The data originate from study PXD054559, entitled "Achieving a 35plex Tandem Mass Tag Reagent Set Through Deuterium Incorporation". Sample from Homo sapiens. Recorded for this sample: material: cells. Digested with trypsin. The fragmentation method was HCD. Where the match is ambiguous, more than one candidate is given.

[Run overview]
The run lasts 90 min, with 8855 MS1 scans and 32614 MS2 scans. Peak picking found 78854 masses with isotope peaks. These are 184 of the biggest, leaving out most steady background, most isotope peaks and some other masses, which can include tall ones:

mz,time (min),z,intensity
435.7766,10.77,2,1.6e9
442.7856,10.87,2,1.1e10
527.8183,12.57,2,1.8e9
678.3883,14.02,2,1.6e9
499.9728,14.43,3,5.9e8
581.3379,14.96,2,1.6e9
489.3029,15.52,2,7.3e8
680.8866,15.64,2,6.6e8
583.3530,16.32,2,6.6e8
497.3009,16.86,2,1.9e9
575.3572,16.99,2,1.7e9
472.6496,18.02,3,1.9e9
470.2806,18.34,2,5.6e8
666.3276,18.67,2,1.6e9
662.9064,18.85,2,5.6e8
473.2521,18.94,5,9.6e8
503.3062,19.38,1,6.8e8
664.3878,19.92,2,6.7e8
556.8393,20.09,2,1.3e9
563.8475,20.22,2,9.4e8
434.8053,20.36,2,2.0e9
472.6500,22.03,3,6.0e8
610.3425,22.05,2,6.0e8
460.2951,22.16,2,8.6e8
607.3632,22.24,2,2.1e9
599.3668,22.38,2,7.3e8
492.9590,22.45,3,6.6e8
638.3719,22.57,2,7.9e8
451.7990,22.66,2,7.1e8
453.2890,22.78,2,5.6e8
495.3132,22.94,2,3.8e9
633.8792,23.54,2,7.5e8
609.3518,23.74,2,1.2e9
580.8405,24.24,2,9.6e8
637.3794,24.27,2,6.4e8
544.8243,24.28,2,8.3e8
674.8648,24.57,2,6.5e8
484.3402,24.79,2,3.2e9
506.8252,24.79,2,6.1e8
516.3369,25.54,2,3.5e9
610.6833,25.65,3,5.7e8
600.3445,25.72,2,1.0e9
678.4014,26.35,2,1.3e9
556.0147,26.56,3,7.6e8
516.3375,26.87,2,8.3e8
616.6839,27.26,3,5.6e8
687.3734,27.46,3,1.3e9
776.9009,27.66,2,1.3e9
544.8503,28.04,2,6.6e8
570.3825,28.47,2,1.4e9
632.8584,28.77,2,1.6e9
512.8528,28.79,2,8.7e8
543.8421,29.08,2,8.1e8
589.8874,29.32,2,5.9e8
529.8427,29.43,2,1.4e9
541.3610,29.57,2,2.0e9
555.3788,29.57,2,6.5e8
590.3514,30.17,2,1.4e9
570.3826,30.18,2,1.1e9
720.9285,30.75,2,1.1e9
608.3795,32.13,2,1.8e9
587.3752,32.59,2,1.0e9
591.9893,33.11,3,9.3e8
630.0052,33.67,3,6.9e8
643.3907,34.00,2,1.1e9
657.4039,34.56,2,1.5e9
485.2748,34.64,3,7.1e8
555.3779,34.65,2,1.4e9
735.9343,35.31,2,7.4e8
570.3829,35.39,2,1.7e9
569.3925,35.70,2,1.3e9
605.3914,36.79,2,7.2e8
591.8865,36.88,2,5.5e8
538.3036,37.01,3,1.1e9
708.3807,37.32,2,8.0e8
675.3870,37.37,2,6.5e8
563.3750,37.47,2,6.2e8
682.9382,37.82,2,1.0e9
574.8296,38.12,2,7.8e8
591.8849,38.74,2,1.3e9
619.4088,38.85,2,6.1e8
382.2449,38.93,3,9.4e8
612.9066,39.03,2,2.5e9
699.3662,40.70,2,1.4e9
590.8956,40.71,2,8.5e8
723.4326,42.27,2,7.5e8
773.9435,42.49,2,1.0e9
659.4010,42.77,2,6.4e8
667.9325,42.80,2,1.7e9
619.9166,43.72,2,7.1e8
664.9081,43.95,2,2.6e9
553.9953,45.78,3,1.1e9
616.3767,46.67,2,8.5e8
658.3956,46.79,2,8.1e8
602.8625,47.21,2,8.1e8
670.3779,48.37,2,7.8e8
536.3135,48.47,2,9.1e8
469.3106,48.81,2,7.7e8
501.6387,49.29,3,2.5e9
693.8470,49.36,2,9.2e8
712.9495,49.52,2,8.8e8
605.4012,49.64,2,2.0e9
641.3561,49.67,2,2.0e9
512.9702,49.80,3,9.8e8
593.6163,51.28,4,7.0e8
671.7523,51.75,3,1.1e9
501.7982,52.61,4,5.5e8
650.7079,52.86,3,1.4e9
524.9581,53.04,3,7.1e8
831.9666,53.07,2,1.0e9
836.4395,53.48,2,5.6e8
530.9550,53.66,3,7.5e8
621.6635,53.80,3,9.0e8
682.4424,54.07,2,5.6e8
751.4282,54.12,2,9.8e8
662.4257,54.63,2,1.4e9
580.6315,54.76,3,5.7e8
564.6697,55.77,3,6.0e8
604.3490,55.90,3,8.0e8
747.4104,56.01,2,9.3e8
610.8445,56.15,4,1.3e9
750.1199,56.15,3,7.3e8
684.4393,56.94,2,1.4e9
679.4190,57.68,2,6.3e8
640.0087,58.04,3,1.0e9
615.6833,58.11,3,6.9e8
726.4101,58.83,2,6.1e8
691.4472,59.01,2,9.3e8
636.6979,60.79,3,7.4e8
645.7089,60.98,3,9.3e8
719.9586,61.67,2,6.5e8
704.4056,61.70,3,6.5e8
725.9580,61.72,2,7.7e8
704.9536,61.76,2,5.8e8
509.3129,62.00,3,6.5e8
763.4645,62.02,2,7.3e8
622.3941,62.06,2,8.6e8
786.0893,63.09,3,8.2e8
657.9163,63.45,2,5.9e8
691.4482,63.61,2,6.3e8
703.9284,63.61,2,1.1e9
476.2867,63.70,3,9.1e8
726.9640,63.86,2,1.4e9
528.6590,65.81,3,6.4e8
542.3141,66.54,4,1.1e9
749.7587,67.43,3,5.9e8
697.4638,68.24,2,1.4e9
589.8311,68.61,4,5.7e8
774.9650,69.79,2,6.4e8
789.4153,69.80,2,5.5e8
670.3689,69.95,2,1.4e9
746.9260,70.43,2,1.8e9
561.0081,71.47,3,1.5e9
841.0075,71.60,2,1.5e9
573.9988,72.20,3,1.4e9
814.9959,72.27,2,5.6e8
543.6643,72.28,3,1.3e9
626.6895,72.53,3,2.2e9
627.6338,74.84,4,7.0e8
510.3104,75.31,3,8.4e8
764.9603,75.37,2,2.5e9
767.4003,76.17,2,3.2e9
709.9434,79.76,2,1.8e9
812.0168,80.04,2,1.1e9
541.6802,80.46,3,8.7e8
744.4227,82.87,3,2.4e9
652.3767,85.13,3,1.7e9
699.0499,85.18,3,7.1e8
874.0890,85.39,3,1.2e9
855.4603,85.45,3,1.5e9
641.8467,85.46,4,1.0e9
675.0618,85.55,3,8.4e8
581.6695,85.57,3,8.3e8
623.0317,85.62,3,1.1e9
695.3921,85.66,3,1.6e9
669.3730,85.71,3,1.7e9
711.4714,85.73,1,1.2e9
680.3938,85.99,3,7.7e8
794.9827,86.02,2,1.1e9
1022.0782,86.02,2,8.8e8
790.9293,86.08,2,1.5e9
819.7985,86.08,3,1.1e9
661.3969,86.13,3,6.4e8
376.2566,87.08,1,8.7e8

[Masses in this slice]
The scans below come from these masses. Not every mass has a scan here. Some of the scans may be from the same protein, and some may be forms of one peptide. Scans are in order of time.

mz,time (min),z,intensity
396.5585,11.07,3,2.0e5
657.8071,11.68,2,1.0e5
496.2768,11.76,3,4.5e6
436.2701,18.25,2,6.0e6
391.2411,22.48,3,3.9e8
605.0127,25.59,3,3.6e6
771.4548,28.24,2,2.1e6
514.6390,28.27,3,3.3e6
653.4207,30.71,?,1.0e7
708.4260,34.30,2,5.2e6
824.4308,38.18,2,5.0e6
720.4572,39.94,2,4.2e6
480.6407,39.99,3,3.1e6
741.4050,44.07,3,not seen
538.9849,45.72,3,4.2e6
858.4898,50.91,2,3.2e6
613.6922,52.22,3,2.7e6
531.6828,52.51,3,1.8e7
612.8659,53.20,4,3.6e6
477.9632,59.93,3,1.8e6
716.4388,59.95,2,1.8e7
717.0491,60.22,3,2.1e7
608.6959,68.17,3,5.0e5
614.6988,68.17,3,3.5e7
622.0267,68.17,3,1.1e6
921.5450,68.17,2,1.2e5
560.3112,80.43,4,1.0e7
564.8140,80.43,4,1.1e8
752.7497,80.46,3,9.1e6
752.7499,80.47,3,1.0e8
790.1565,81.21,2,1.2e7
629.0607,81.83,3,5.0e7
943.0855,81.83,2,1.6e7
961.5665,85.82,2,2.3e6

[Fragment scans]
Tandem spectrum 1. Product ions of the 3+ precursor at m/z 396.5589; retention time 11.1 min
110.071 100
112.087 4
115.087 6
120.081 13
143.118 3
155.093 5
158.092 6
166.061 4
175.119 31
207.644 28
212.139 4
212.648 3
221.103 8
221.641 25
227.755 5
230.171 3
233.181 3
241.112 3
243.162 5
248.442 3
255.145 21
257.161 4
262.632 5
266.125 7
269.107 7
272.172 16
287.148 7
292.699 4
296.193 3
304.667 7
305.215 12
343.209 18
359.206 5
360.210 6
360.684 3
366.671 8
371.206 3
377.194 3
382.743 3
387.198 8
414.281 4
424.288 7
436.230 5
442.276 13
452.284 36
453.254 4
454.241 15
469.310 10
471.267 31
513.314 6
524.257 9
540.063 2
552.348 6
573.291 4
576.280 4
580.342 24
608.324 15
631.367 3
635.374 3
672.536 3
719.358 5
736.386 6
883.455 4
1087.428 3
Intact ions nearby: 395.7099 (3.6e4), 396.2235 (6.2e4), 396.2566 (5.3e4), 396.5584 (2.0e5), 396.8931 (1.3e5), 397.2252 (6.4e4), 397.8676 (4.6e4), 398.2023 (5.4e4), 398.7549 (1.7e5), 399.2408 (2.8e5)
First choice: (tmtpro)-FQHQAPR
ID confidence: 0.99
Protein: pre-mRNA 3' end processing protein WDR33 (WDR33, Q9C0J8)
Assigned peaks:
- immonium H, 110.071
- b1, 452.284
- y1, 175.119
- y4, 471.267
- b2, 580.342
- y2-NH3, 255.145
- y3, 343.209
- y2, 272.172
- y4-NH3, 454.241
- y5, 608.324
- immonium F, 120.081
- whole tag, 305.215
- int(QH), 266.125
- a1, 424.288
- y5++, 304.667
- y1-NH3, 158.092
- a2, 552.348
- y6, 736.386
- b3++, 359.206
- y6-NH3, 719.358
- immonium R-NH3, 112.087
- y4-H2O, 453.254

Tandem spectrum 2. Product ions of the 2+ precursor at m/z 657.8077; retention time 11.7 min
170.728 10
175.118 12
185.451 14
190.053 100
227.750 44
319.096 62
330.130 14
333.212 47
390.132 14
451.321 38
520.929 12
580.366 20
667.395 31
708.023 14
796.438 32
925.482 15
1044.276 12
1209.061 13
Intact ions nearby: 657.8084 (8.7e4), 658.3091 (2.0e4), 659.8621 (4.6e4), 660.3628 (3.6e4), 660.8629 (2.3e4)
First choice: (ac)-M(ox)EAEESEK(tmtpro)
ID confidence: 0.99
Protein: Activator of basal transcription 1 (ABT1, Q9ULW3)
Assigned peaks:
- b1, 190.053
- b2, 319.096
- y1, 451.321
- y4, 796.438
- y3, 667.395
- y2, 580.366
- y5, 925.482
- b3, 390.132
- int(EAE), 330.130

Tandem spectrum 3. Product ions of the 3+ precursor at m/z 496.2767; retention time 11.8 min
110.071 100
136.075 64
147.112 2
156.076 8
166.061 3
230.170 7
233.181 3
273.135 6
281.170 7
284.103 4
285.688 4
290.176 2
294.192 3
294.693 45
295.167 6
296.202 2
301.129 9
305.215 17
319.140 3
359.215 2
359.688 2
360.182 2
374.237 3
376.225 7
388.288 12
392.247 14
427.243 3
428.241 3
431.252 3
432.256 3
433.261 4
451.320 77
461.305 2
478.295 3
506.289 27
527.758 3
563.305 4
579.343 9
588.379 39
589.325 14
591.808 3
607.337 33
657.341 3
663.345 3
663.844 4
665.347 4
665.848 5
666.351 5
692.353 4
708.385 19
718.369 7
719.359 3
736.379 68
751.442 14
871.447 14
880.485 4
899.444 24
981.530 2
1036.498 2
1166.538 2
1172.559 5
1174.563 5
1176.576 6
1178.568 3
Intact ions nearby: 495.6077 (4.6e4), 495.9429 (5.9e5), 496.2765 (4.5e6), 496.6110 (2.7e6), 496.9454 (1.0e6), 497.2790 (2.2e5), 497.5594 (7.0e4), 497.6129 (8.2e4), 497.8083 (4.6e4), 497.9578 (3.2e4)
First choice: (tmtpro)-SNTEYHK(tmtpro)
ID confidence: 0.99
Protein: E3 ubiquitin-protein ligase HUWE1 (HUWE1, Q7Z6Z7)
Assigned peaks:
- immonium H, 110.071
- y1, 451.320
- b4, 736.379
- immonium Y, 136.075
- y2++, 294.693
- y2, 588.379
- b3, 607.337
- b2, 506.289
- b5, 899.444
- a4, 708.385
- whole tag, 305.215
- b3-H2O, 589.325
- b1, 392.247
- y3, 751.442
- a5, 871.447
- int(YH), 301.129
- a3, 579.343
- y3++, 376.225
- b4-H2O, 718.369
- int(YH-CO), 273.135
- y4, 880.485
- a2, 478.295
- b4-NH3, 719.359
- b6, 1036.498
- y5, 981.530

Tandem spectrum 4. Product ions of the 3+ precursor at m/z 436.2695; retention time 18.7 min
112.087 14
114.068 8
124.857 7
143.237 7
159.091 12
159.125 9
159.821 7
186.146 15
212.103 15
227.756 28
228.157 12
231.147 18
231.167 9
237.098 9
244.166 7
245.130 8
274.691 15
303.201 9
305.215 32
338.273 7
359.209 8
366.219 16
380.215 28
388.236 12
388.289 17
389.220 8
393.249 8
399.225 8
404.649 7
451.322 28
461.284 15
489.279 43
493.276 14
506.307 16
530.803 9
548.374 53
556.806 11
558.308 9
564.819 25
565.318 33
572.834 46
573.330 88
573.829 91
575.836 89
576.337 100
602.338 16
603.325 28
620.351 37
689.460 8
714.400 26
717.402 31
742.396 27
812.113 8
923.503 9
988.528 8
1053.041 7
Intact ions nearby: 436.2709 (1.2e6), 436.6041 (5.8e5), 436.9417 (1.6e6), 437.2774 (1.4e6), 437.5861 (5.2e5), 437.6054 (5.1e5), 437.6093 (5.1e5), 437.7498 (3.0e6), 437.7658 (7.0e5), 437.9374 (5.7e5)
First choice: no reliable match

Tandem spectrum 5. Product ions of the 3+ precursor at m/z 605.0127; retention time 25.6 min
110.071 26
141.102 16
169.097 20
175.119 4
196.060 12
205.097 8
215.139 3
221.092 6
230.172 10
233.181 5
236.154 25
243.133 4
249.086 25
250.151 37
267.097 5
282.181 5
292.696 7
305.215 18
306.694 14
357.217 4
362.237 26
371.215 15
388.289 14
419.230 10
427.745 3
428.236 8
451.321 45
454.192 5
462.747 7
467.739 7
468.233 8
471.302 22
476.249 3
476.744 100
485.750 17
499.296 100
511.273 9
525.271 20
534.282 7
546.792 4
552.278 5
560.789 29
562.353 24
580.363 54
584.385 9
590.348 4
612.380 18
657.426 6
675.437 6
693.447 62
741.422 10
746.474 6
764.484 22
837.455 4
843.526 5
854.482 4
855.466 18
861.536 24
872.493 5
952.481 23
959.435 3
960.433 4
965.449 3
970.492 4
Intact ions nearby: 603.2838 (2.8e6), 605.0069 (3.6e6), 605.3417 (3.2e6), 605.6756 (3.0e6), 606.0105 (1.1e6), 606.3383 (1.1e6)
First choice: (tmtpro)-GHLENN(-nh3)PALEK(tmtpro)
ID confidence: 0.90
Protein: Large ribosomal subunit protein uL10 (RPLP0, P05388) (or a close relative)
Assigned peaks:
- b2, 499.296
- b6++, 476.744
- y3, 693.447
- y2, 580.363
- y1, 451.321
- b2++, 250.151
- b8++, 560.789
- immonium H, 110.071
- b1, 362.237
- y5, 861.536
- y2-H2O, 562.353
- b6, 952.481
- a2, 471.302
- y4, 764.484
- int(PA), 169.097
- b7++, 525.271
- b3, 612.380
- whole tag, 305.215
- b5, 855.466
- int(PA-CO), 141.102
- b4++, 371.215
- b3++, 306.694
- b4, 741.422
- b5-H2O++, 419.230
- a3, 584.385
- b6-NH3++, 468.233
- b5++, 428.236
- b6-H2O++, 467.739
- y4-H2O, 746.474
- y3-H2O, 675.437
- y5-H2O, 843.526
- b8-NH3++, 552.278
- int(LENN(-nh3)), 454.192
- int(PAL), 282.181
- int(LE), 243.133
- b5-H2O, 837.455
- int(LE-CO), 215.139

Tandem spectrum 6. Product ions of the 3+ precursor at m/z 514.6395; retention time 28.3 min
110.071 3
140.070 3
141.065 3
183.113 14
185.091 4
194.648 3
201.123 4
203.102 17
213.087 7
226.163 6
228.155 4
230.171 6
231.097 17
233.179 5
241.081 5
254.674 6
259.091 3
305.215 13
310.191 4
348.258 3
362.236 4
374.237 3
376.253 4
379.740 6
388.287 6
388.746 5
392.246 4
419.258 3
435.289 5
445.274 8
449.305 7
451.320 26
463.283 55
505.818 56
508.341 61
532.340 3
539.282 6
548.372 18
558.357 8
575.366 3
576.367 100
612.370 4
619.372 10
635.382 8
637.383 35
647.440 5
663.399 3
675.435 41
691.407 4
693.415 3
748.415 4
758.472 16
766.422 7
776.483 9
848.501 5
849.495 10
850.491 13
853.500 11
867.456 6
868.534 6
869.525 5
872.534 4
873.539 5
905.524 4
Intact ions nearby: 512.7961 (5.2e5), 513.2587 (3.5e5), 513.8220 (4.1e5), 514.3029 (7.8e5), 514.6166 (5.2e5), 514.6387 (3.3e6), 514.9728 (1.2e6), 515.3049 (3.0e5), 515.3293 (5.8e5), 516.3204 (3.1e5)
First choice: (tmtpro)-GTIVTEEGK(tmtpro)
ID confidence: 0.99
Protein: Eukaryotic peptide chain release factor subunit 1 (ETF1, P62495)
Assigned peaks:
- b3, 576.367
- y2, 508.341
- b2, 463.283
- b4, 675.435
- y3, 637.383
- y1, 451.320
- a3, 548.372
- int(TE-CO), 203.102
- int(TE), 231.097
- b5-H2O, 758.472
- int(VT-H2O), 183.113
- whole tag, 305.215
- y3-H2O, 619.372
- b5, 776.483
- b2-H2O, 445.274
- b3-H2O, 558.357
- y4, 766.422
- int(TE-H2O), 213.087
- y1++, 226.163
- y2++, 254.674
- a2, 435.289
- a4, 647.440
- int(EE-H2O), 241.081
- b1, 362.236
- int(VT), 201.123
- b6, 905.524
- y4-H2O, 748.415
- y3-H2O++, 310.191
- int(EE), 259.091

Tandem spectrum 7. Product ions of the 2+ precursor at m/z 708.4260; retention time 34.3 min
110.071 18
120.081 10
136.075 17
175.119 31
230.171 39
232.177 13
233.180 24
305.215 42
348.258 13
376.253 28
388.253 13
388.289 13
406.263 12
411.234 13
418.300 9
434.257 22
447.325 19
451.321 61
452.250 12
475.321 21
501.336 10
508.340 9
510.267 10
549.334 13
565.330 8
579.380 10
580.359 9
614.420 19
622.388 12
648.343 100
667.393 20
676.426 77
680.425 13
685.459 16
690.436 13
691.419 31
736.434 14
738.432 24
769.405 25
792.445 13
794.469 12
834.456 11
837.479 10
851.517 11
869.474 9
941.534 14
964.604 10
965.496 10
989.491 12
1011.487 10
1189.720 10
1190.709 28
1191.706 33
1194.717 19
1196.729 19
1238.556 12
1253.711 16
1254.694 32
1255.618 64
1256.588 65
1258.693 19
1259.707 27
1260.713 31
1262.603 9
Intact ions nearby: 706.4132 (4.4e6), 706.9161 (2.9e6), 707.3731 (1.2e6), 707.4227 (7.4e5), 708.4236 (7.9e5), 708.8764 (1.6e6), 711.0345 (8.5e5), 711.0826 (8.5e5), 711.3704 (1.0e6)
First choice: (tmtpro)-M(ox)ILASEK(tmtpro)
ID confidence: 0.90
Protein: Pre-mRNA-splicing factor ATP-dependent RNA helicase DHX16 (DHX16, O60231)
Assigned peaks:
- parent-CH4SO++, 676.426
- y1, 451.321
- whole tag, 305.215
- y4, 738.432
- y3, 667.393
- b3-CH4SO, 614.420
- b4-CH4SO, 685.459
- b1, 452.250
- y5, 851.517
- y6, 964.604
- b2-CH4SO, 501.336
- y2, 580.359
- b2, 565.330
Looks chimeric with: (tmtpro)-AVFNTQK(tmtpro)/2 at m/z 708.43, with b2 475.321, y2 579.380, b3 622.388, y3 680.425, b4 736.434, y4 794.469, b5 837.479, y5 941.534

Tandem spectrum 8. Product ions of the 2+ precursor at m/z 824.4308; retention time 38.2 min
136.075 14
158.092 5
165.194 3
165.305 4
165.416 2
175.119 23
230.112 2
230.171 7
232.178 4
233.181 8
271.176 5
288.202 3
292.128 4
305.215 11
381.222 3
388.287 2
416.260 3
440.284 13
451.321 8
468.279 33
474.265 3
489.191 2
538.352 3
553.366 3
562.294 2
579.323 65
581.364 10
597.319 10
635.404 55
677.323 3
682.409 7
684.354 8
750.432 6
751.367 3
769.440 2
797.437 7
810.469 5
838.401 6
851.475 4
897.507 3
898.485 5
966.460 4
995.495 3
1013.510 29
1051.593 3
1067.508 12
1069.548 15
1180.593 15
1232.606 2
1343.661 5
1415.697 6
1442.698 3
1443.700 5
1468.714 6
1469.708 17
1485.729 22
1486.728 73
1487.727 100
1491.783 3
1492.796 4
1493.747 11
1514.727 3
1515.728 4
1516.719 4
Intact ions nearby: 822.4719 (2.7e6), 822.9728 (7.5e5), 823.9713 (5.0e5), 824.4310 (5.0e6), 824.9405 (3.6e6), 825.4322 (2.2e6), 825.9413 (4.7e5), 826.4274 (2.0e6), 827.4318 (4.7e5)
First choice: (tmtpro)-YITQSGDYQLR
ID confidence: 0.90
Protein: AP-1 complex subunit mu-2 (AP1M2, Q9Y6Q5)
Assigned peaks:
- y4, 579.323
- b1, 468.279
- y1, 175.119
- b7, 1069.548
- y10, 1180.593
- immonium Y, 136.075
- a1, 440.284
- y9, 1067.508
- whole tag, 305.215
- b2, 581.364
- b3, 682.409
- y7, 838.401
- y1-NH3, 158.092
- b4, 810.469
- y2-NH3, 271.176
- y8, 966.460
- y6, 751.367
- y2, 288.202
- y3, 416.260
- b5, 897.507
- a2, 553.366
- y5-NH3, 677.323
- b8, 1232.606
- y4-NH3, 562.294

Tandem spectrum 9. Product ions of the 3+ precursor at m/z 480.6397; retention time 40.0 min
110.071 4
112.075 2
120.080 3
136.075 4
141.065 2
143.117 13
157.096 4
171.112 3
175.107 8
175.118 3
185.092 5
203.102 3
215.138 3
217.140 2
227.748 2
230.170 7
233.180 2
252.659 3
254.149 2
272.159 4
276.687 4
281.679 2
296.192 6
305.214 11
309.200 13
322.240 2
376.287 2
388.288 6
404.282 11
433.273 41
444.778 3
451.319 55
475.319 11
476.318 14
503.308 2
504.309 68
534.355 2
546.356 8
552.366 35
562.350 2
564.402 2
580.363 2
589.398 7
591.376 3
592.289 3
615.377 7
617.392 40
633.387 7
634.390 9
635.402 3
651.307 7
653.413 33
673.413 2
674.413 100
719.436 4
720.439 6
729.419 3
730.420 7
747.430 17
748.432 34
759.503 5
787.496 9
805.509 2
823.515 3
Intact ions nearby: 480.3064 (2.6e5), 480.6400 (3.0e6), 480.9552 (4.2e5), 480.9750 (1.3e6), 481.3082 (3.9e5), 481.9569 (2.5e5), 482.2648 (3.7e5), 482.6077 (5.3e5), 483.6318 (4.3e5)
First choice: (tmtpro)-QALGITTK(tmtpro)
ID confidence: 0.99
Protein: Large ribosomal subunit protein uL10 (RPLP0, P05388) (or a close relative)
Assigned peaks:
- b4, 674.413
- b2, 504.309
- y1, 451.319
- b1, 433.273
- b3, 617.392
- y2, 552.366
- y3, 653.413
- a2, 476.318
- int(LG-CO), 143.117
- whole tag, 305.214
- b5, 787.496
- int(TT-CO), 175.107
- a3, 589.398
- a5, 759.503
- int(TT-H2O), 185.092
- int(GIT), 272.159
- y2++, 276.687
- int(IT), 215.138
- int(TT), 203.102
- y5, 823.515
- int(LG), 171.112
- y3-H2O, 635.402
- y5-H2O, 805.509
- int(GIT-H2O), 254.149
- y2-H2O, 534.355

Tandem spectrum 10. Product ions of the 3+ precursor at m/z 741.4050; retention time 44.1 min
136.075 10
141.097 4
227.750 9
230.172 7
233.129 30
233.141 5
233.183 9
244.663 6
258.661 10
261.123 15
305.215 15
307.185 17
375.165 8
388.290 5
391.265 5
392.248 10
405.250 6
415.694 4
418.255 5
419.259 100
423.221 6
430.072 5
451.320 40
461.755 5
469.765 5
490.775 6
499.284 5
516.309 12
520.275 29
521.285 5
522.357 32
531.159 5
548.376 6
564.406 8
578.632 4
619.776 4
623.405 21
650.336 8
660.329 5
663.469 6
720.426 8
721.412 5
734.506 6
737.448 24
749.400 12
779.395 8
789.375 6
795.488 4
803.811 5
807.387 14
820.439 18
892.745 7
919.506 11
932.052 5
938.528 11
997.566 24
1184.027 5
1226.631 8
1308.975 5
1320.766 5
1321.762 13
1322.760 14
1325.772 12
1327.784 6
First choice: (tmtpro)-NPPPLDASEPYNTAK(tmtpro)
ID confidence: 0.99
Protein: Lipoyl synthase, mitochondrial (LIAS, O43766)
Assigned peaks:
- b1, 419.259
- y1, 451.320
- y2, 522.357
- int(PY-CO), 233.129
- int(PPPLD), 520.275
- y4, 737.448
- y6, 997.566
- y3, 623.405
- int(PY), 261.123
- whole tag, 305.215
- b2, 516.309
- b6, 938.528
- immonium Y, 136.075
- y4-NH3, 720.426
- int(PYN), 375.165
- y6-NH3++, 490.775
- int(PPPL), 405.250
- int(PPLD), 423.221
- y6++, 499.284
- a1, 391.265

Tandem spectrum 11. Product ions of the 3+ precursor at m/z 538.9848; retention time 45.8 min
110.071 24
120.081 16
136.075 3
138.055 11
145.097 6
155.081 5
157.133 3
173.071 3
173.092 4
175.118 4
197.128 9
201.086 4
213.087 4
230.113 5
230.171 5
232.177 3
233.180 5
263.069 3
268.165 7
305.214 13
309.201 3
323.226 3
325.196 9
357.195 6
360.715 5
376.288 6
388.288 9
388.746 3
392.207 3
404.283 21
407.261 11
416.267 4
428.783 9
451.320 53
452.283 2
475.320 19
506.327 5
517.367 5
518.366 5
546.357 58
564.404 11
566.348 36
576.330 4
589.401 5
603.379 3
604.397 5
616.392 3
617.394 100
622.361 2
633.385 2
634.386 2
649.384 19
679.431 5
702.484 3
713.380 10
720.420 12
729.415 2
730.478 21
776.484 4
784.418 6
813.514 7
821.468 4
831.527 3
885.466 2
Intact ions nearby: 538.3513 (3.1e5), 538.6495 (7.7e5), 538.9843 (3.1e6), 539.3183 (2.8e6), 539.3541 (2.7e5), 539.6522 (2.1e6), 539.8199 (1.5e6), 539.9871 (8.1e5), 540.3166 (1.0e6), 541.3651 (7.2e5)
First choice: (tmtpro)-VAAALTAM(ox)DK(tmtpro)
ID confidence: 0.99
Protein: Thymidine phosphorylase (TYMP, P19971)
Assigned peaks:
- b4, 617.394
- b3, 546.357
- y1, 451.320
- y2, 566.348
- b5, 730.478
- b1, 404.283
- b2, 475.320
- y3-CH4SO, 649.384
- whole tag, 305.214
- y4-CH4SO, 720.420
- y3, 713.380
- y3-CH4SO++, 325.196
- b6-H2O, 813.514
- a1, 376.288
- y3++, 357.195
- int(TA-CO), 145.097
- y4, 784.418
- a3, 518.366
- int(TA-H2O), 155.081
- a4, 589.401
- int(TA), 173.092
- y5-CH4SO, 821.468
- a5, 702.484
- b6, 831.527
- int(M(ox)D), 263.069
- y5, 885.466

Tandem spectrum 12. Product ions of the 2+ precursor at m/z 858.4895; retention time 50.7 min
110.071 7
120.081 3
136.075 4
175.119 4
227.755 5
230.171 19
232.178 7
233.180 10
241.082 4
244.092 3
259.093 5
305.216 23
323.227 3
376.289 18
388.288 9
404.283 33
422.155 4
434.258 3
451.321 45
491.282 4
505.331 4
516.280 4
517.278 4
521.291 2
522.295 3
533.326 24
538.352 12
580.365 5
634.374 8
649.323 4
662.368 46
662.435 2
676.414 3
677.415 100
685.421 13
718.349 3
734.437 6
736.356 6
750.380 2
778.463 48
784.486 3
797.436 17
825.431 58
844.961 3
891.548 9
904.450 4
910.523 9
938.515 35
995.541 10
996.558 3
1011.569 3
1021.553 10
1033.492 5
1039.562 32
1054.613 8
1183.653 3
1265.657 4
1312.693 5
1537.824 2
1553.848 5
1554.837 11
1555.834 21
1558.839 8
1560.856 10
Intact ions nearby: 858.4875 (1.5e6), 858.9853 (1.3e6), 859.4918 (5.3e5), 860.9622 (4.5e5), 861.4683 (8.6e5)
First choice: (tmtpro)-VEEYITPEK(tmtpro)
ID confidence: 0.99
Protein: Lipoyl synthase, mitochondrial (LIAS, O43766)
Assigned peaks:
- y3, 677.415
- b4, 825.431
- y4, 778.463
- b3, 662.368
- y1, 451.321
- b5, 938.515
- b1, 404.283
- b6, 1039.562
- b2, 533.326
- whole tag, 305.216
- a1, 376.289
- a4, 797.436
- b6-H2O, 1021.553
- y5, 891.548
- a5, 910.523
- a3, 634.374
- y6, 1054.613
- y8, 1312.693
- int(EE), 259.093
- y2, 580.365
- int(EE-H2O), 241.082
- int(EEY), 422.155
- a2, 505.331
- b8, 1265.657
- immonium Y, 136.075
- a6, 1011.569
- y7, 1183.653

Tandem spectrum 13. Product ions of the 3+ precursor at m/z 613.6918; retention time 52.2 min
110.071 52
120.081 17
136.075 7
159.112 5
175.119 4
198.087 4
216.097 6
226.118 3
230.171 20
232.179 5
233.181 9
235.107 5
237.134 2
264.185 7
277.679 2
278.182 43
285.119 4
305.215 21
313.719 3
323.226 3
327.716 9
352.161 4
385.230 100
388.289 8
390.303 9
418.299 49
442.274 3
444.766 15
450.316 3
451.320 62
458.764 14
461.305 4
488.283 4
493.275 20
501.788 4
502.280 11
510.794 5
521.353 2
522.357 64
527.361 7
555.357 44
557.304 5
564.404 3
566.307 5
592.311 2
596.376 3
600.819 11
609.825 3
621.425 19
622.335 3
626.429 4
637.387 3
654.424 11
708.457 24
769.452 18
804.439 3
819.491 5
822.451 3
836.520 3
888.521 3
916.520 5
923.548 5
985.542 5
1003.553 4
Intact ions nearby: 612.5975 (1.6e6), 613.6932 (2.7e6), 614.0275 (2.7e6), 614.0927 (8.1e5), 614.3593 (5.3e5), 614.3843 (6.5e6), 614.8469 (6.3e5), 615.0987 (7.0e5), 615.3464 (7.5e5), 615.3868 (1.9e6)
First choice: (tmtpro)-IHVDFSQSVAK(tmtpro)
ID confidence: 0.99
Protein: Peptidyl-prolyl cis-trans isomerase-like 4 (PPIL4, Q8WUA2)
Assigned peaks:
- b4++, 385.230
- y2, 522.357
- y1, 451.320
- immonium H, 110.071
- b1, 418.299
- b2, 555.357
- b2++, 278.182
- y4, 708.457
- whole tag, 305.215
- b6-H2O++, 493.275
- y3, 621.425
- b4, 769.452
- immonium F, 120.081
- b5++, 458.764
- b3, 654.424
- b8-H2O++, 600.819
- b6++, 502.280
- b3++, 327.716
- a1, 390.303
- a2, 527.361
- int(SQ), 216.097
- int(FS), 235.107
- b5, 916.520
- y5-NH3, 819.491
- b6-H2O, 985.542
- y6, 923.548
- b7++, 566.307
- b7-H2O++, 557.304
- int(HVD), 352.161
- int(SQ-H2O), 198.087
- b6, 1003.553
- a3, 626.429
- a5, 888.521
- y5, 836.520
- b8++, 609.825
- int(HV), 237.134

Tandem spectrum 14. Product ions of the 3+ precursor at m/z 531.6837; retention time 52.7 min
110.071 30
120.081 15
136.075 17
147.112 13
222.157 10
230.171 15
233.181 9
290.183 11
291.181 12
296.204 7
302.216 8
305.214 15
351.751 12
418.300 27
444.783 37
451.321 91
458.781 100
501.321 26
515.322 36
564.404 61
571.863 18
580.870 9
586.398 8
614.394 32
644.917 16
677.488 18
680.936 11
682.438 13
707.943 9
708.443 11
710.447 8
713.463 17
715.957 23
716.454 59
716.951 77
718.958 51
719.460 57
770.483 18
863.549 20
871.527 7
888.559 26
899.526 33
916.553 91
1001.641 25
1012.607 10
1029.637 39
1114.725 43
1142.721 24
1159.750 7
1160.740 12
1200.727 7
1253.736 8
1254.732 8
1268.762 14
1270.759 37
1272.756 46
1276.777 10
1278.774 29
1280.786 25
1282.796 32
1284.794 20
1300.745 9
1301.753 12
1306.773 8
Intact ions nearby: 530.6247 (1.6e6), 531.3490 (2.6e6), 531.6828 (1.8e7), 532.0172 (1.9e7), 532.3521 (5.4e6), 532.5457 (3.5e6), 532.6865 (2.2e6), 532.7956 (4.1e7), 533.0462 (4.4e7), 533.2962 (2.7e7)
First choice: (tmtpro)-LGRGVELIK(tmtpro)
ID confidence: 0.90
Protein: Protein phosphatase 1 regulatory subunit 3F (PPP1R3F, Q6ZSY5)
Assigned peaks:
- b6++, 458.781
- b6, 916.553
- y1, 451.321
- y2, 564.404
- a8, 1114.725
- b7, 1029.637
- b7++, 515.322
- b6-NH3, 899.526
- b3-NH3, 614.394
- b1, 418.300
- a6, 888.559
- a7, 1001.641
- b8, 1142.721
- y3, 677.488
- b8++, 571.863
- b5-NH3, 770.483
- whole tag, 305.214
- b7-NH3, 1012.607

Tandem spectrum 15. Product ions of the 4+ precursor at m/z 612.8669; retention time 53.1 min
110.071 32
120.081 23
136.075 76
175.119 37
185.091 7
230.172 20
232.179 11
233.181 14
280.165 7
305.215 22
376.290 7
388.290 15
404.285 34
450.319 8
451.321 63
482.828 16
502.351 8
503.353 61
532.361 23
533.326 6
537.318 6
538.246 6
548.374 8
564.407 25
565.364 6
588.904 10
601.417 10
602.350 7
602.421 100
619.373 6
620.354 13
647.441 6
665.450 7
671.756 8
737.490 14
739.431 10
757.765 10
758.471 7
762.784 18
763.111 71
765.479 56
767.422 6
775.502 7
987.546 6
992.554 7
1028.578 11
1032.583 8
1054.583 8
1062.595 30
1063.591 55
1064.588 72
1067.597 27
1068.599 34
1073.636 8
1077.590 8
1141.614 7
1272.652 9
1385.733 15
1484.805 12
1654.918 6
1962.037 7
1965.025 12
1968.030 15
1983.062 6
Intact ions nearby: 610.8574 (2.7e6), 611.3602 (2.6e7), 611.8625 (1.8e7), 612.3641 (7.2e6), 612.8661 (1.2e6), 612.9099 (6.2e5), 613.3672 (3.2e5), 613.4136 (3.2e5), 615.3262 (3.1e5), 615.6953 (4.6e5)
First choice: (tmtpro)-GK(tmtpro)AVVLMGK(tmtpro)NTMMR
ID confidence: 0.90
Protein: Large ribosomal subunit protein uL10 (RPLP0, P05388)
Assigned peaks:
- y1, 175.119
- b5++, 532.361
- whole tag, 305.215
- b4++, 482.828
- y9, 1385.733
- y10, 1484.805
- b6++, 588.904
- y8, 1272.652
- y7, 1141.614
- y12, 1654.918
- y4, 538.246

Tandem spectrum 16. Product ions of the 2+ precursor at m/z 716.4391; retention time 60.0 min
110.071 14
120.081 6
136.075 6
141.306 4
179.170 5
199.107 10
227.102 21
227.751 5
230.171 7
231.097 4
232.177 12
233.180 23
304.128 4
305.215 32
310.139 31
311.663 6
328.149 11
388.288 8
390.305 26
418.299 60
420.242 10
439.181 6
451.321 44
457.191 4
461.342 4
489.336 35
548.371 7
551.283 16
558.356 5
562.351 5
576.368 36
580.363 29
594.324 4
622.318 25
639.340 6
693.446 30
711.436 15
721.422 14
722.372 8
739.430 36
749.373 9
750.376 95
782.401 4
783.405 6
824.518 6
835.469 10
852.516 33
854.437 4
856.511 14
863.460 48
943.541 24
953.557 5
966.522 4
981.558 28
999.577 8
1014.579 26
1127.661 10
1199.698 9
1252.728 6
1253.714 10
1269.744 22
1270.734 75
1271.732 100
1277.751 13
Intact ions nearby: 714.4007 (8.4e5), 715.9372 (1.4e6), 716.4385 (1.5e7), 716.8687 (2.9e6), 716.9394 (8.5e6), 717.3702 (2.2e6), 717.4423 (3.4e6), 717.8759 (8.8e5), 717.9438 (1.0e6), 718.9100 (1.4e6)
First choice: (tmtpro)-LASYLEK(tmtpro)
ID confidence: 0.99
Protein: Keratin, type I cytoskeletal 13 (KRT13, P13646) (or a close relative), a common contaminant
Assigned peaks:
- b1, 418.299
- y1, 451.321
- b3, 576.368
- b4, 739.430
- b2, 489.336
- b5, 852.516
- whole tag, 305.215
- y3, 693.446
- y2, 580.363
- b6, 981.558
- y6, 1014.579
- a1, 390.305
- y5, 943.541
- a4, 711.436
- y4, 856.511
- b4-H2O, 721.422
- y4-NH3++, 420.242
- a3, 548.371
- a5, 824.518
- immonium Y, 136.075
- y2-H2O, 562.351
- b3-H2O, 558.356
- a6, 953.557
- a2, 461.342

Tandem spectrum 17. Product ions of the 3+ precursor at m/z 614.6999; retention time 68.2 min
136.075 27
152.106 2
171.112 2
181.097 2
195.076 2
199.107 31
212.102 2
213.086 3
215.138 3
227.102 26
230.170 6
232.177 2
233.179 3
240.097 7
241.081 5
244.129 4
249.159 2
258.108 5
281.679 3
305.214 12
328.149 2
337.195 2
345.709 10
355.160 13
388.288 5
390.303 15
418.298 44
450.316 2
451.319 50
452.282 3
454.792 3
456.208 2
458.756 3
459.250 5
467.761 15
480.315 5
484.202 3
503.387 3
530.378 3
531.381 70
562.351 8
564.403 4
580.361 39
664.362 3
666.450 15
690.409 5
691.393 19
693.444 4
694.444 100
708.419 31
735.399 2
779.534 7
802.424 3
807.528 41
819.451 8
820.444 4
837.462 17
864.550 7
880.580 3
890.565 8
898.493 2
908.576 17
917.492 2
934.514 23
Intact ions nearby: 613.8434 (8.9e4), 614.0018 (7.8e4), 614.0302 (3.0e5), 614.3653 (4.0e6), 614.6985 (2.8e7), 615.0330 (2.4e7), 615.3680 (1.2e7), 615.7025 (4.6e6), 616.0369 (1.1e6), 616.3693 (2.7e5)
First choice: (tmtpro)-ILYLTPEQEK(tmtpro)
ID confidence: 0.99
Protein: Eukaryotic peptide chain release factor subunit 1 (ETF1, P62495)
Assigned peaks:
- b3, 694.444
- b2, 531.381
- y1, 451.319
- b1, 418.298
- b4, 807.528
- y2, 580.361
- y3, 708.419
- int(TP), 199.107
- immonium Y, 136.075
- int(PE), 227.102
- y5, 934.514
- y3-NH3, 691.393
- b5, 908.576
- y4, 837.462
- y5++, 467.761
- a3, 666.450
- a1, 390.303
- int(PEQ), 355.160
- whole tag, 305.214
- y3-H2O++, 345.709
- b5-H2O, 890.565
- y2-H2O, 562.351
- y4-H2O, 819.451
- a4, 779.534
- int(EQ-H2O), 240.097
- y3-H2O, 690.409
- y5-NH3++, 459.250
- int(EQ), 258.108
- a5, 880.580
- int(PEQE), 484.202
- y5-H2O++, 458.756
- int(LT), 215.138
- a2, 503.387
- y2-H2O++, 281.679
- int(TP-CO), 171.112
- int(TP-H2O), 181.097
- int(TPEQ), 456.208
- int(TPE), 328.149
- y5-NH3, 917.492

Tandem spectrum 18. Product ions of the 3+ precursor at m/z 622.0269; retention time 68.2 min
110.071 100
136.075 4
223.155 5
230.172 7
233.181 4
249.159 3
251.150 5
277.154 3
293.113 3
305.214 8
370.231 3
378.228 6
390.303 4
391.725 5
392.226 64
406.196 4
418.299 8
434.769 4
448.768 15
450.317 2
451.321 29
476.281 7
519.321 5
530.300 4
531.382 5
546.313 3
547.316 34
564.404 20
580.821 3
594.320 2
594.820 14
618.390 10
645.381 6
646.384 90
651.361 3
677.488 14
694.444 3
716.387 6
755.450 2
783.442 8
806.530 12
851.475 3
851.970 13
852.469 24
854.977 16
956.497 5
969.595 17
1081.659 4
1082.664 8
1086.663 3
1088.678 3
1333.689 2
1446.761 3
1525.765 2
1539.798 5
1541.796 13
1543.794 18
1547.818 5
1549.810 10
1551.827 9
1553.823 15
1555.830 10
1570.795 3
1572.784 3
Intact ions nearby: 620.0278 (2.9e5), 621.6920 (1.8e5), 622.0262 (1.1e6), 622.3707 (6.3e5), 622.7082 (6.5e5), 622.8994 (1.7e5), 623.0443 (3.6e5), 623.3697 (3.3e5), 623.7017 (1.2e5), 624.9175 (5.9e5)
First choice: (tmtpro)-ILYLTPEQEK(tmtpro) plus a sodium ion in place of a proton (+21.982 Da), site not determined
ID confidence: 0.35
Alternative assignments: something else (prob. 0.65)
Protein: Eukaryotic peptide chain release factor subunit 1 (ETF1, P62495), if the peptide is right
Assigned peaks:
- y1, 451.321
- b1, 418.299
- whole tag, 305.214
- y5, 956.497
- b2, 531.382
- a1, 390.303
- immonium Y, 136.075
- b3, 694.444
- y8, 1333.689

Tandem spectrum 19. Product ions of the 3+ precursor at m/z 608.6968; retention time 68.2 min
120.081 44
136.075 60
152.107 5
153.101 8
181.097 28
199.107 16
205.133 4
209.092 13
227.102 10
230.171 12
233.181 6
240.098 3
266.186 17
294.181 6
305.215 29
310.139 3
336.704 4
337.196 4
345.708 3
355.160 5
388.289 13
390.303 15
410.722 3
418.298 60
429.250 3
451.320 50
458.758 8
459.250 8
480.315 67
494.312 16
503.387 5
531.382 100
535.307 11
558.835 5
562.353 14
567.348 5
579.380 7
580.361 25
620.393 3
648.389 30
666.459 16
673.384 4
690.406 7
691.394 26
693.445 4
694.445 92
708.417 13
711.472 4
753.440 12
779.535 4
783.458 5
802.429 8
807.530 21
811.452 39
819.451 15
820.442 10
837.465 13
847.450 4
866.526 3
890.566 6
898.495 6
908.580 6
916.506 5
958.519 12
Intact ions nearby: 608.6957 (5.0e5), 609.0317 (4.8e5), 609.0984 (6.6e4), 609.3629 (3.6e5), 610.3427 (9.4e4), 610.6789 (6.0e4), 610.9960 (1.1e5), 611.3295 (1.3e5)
First choice: unassigned

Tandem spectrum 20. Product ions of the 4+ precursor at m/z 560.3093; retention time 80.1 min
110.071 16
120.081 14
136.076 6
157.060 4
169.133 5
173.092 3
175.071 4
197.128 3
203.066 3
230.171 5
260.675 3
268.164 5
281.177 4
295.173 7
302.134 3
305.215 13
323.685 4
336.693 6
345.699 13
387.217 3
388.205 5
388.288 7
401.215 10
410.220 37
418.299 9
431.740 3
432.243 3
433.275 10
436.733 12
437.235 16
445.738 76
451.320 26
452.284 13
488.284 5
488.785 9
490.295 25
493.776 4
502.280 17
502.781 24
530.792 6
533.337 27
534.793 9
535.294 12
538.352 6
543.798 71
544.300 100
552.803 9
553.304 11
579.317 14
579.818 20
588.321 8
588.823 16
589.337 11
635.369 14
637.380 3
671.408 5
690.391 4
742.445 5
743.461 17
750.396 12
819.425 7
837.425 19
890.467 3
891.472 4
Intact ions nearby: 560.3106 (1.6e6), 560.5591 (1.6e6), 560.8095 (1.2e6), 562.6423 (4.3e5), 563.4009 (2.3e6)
First choice: (tmtpro)-FHTEALTALLSDD(-h2o)SK(tmtpro)
ID confidence: 0.75
Alternative assignments: (tmtpro)-FHTEALTALLSDDS(-h2o)K(tmtpro) (prob. 0.10); something else (prob. 0.15)
Localization is not certain.
Protein: Eukaryotic peptide chain release factor subunit 1 (ETF1, P62495)
Assigned peaks for the first candidate:
- b5++, 445.738
- b7-H2O++, 543.798
- b4++, 410.220
- y1, 451.320
- y5, 837.425
- b6++, 502.280
- immonium H, 110.071
- immonium F, 120.081
- y3, 635.369
- b8-H2O++, 579.317
- b3++, 345.699
- whole tag, 305.215
- b1, 452.284
- y4, 750.396
- b5-H2O++, 436.733
- b7++ iso1, 553.304
- b2, 589.337
- b4-H2O++, 401.215
- b7++, 552.803
- b8++, 588.321
- b2++, 295.173
- b4, 819.425
- b3-H2O++, 336.693
- y2, 538.352
- int(SD-CO), 175.071
- b3, 690.391
- y2-H2O++, 260.675
- int(TA), 173.092
- b5, 890.467
- int(TEA), 302.134
- int(SD), 203.066

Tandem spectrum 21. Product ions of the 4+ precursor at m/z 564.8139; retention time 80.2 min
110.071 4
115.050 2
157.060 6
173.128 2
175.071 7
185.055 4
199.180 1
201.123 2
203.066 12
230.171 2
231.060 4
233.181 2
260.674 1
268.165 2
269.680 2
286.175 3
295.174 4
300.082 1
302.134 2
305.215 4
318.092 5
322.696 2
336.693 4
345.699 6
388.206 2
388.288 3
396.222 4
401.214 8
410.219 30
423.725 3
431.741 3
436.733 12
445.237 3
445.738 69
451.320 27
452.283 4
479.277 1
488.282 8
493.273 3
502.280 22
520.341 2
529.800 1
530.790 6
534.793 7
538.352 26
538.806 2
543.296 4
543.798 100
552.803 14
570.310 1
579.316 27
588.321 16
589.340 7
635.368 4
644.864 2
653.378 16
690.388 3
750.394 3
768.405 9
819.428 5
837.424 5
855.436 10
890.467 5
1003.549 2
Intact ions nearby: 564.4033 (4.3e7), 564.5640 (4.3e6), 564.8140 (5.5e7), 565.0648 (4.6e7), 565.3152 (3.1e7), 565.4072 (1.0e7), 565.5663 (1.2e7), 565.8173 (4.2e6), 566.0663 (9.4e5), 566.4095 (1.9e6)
First choice: (tmtpro)-FHTEALTALLSDDSK(tmtpro)
ID confidence: 0.99
Protein: Eukaryotic peptide chain release factor subunit 1 (ETF1, P62495)
Assigned peaks:
- b7-H2O++, 543.798
- b5++, 445.738
- b4++, 410.219
- y1, 451.320
- b8-H2O++, 579.316
- y2, 538.352
- b6++, 502.280
- b8++, 588.321
- y3, 653.378
- b7++, 552.803
- int(SD), 203.066
- b5-H2O++, 436.733
- y5, 855.436
- y4, 768.405
- b4-H2O++, 401.214
- int(SD-CO), 175.071
- b2, 589.340
- b3++, 345.699
- b5, 890.467
- b4, 819.428
- y5-H2O, 837.424
- int(SDD), 318.092
- y3-H2O, 635.368
- b2++, 295.174
- whole tag, 305.215
- immonium H, 110.071
- b1, 452.283
- int(SD-H2O), 185.055
- b3-H2O++, 336.693
- int(DD), 231.060
- b6-H2O++, 493.273
- y4-H2O, 750.394
- b3, 690.388
- int(ALT), 286.175
- int(LS), 201.123
- int(ALT-H2O), 268.165
- b6, 1003.549
- int(TEA), 302.134
- b9++, 644.864
- y2-H2O, 520.341
- y2++, 269.680
- int(LS-CO), 173.128
- int(SDD-H2O), 300.082
- y2-H2O++, 260.674

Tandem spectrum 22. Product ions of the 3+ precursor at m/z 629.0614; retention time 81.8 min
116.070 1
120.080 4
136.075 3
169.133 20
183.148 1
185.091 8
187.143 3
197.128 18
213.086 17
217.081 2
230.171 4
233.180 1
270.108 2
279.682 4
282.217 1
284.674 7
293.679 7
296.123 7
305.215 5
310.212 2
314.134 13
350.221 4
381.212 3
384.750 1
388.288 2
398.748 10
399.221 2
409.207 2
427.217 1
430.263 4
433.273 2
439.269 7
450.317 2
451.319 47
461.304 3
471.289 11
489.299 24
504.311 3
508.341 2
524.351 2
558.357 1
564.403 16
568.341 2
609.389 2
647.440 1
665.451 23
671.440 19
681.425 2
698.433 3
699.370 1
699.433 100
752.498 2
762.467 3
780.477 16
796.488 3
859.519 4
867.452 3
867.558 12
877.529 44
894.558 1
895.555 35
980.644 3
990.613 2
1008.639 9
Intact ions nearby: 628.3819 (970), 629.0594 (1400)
First choice: (tmtpro)-PSPLPVIPDTIK(tmtpro)
ID confidence: 0.99
Protein: E3 ubiquitin-protein ligase HUWE1 (HUWE1, Q7Z6Z7)
Assigned peaks:
- b4, 699.433
- y1, 451.319
- y5, 877.529
- b6, 895.555
- b2, 489.299
- y3, 665.451
- int(PV-CO), 169.133
- a4, 671.440
- int(PV), 197.128
- int(PD), 213.086
- y4, 780.477
- y2, 564.403
- int(PDT), 314.134
- a6, 867.558
- b2-H2O, 471.289
- b7, 1008.639
- int(SP), 185.091
- int(PDT-H2O), 296.123
- y5++, 439.269
- whole tag, 305.215
- y5-H2O++, 430.263
- y5-H2O, 859.519
- y4-H2O, 762.467
- b5, 796.488
- a2, 461.304
- a7, 980.644
- int(LPV), 310.212
- b4-H2O, 681.425
- int(DT), 217.081
- b3-H2O, 568.341
- y6, 990.613
- y3-H2O, 647.440
- a3, 558.357
- int(IPDT), 427.217

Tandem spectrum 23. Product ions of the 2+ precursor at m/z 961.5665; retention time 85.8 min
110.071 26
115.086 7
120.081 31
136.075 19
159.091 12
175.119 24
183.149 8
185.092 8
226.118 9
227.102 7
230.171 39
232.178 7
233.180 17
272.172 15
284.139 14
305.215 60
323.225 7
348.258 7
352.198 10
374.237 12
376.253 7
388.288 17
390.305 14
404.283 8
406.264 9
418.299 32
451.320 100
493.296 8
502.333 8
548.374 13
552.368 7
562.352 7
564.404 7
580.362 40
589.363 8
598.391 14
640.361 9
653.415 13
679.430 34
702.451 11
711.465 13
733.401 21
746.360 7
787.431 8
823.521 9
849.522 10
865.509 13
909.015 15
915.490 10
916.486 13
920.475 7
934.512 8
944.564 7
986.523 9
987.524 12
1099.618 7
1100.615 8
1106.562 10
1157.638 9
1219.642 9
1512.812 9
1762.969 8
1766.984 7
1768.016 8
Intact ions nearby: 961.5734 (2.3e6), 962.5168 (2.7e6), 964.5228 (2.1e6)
Against scan 9, this peptide measures about 482.22 Da heavier. The peaks in common include scan 9's y1, y2, y3 and y5. Shifted by that mass: that scan's b1 to 915.490 (b5 here), b2 to 986.523 (b6 here), b3 to 1099.618 (b7 here).
First choice: (tmtpro)-TSFFQALGITTK(tmtpro)
ID confidence: 0.99
Protein: Large ribosomal subunit protein uL10 (RPLP0, P05388) (or a close relative)
Assigned peaks:
- y1, 451.320
- whole tag, 305.215
- immonium F, 120.081
- y3, 653.415
- b5, 915.490
- b3, 640.361
- y5, 823.521
- b6, 986.523
- b1, 406.264
- b7 iso1, 1100.615
- b4, 787.431
- b2, 493.296
- b7, 1099.618
- y2, 552.368

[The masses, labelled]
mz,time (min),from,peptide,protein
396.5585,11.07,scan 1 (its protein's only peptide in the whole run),(tmtpro)-FQHQAPR,WDR33 (rests on one peptide)
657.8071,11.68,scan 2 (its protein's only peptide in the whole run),(ac)-M(ox)EAEESEK(tmtpro),ABT1 (rests on one peptide)
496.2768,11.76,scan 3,(tmtpro)-SNTEYHK(tmtpro),HUWE1
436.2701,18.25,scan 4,unassigned,-
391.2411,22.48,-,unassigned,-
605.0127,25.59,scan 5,(tmtpro)-GHLENN(-nh3)PALEK(tmtpro),RPLP0 (or a close relative)
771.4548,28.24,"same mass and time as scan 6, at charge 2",(tmtpro)-GTIVTEEGK(tmtpro),ETF1
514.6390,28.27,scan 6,(tmtpro)-GTIVTEEGK(tmtpro),ETF1
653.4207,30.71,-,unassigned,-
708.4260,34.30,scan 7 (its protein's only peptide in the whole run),(tmtpro)-M(ox)ILASEK(tmtpro),DHX16 (rests on one peptide)
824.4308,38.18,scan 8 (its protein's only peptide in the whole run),(tmtpro)-YITQSGDYQLR,AP1M2 (rests on one peptide)
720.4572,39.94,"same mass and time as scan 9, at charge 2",(tmtpro)-QALGITTK(tmtpro),RPLP0 (or a close relative)
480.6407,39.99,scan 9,(tmtpro)-QALGITTK(tmtpro),RPLP0 (or a close relative)
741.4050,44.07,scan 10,(tmtpro)-NPPPLDASEPYNTAK(tmtpro),LIAS
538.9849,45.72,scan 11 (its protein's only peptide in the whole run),(tmtpro)-VAAALTAM(ox)DK(tmtpro),TYMP (rests on one peptide)
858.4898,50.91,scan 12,(tmtpro)-VEEYITPEK(tmtpro),LIAS
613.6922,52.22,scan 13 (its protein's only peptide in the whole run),(tmtpro)-IHVDFSQSVAK(tmtpro),PPIL4 (rests on one peptide)
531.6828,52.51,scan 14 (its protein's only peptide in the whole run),(tmtpro)-LGRGVELIK(tmtpro),PPP1R3F (rests on one peptide)
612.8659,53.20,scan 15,(tmtpro)-GK(tmtpro)AVVLMGK(tmtpro)NTMMR,RPLP0
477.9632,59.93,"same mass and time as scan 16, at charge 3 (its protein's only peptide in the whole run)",(tmtpro)-LASYLEK(tmtpro),"KRT13 (or a close relative), a contaminant (rests on one peptide)"
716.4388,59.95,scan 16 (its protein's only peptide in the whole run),(tmtpro)-LASYLEK(tmtpro),"KRT13 (or a close relative), a contaminant (rests on one peptide)"
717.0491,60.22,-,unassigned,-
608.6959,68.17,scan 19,unassigned,-
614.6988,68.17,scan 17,(tmtpro)-ILYLTPEQEK(tmtpro),ETF1
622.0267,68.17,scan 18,"(tmtpro)-ILYLTPEQEK(tmtpro), carrying a sodium ion in place of a proton (+21.982 Da) at an undetermined site (only a guess)","ETF1, if the peptide is right"
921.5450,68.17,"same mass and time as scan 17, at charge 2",(tmtpro)-ILYLTPEQEK(tmtpro),ETF1
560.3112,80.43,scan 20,(tmtpro)-FHTEALTALLSDD(-h2o)SK(tmtpro) (site uncertain),ETF1
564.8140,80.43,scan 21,(tmtpro)-FHTEALTALLSDDSK(tmtpro),ETF1
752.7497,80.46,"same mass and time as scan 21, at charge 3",(tmtpro)-FHTEALTALLSDDSK(tmtpro),ETF1
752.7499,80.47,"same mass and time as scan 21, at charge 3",(tmtpro)-FHTEALTALLSDDSK(tmtpro),ETF1
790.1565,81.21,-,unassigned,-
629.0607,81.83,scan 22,(tmtpro)-PSPLPVIPDTIK(tmtpro),HUWE1
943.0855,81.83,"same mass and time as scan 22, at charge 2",(tmtpro)-PSPLPVIPDTIK(tmtpro),HUWE1
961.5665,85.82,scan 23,(tmtpro)-TSFFQALGITTK(tmtpro),RPLP0 (or a close relative)

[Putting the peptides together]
- Scans 3 and 22: 2 peptides of E3 ubiquitin-protein ligase HUWE1 (HUWE1, Q7Z6Z7). These scans cover residues 1932-1943 and 4264-4270 of its 4374 residues.
- Scans 5, 9, 15 and 23: 4 peptides of Large ribosomal subunit protein uL10 (RPLP0, P05388). These scans cover residues 49-62, 67-77 and 135-146 of its 317 residues. 3 of the peptides could also come from a close relative.
- Scans 6, 17, 20 and 21: 3 peptides of Eukaryotic peptide chain release factor subunit 1 (ETF1, P62495). These scans cover residues 98-106, 131-145 and 343-352 of its 437 residues. Scan 18 may belong here too.
- Scans 10 and 12: 2 peptides of Lipoyl synthase, mitochondrial (LIAS, O43766). These scans cover residues 151-165 and 319-327 of its 372 residues.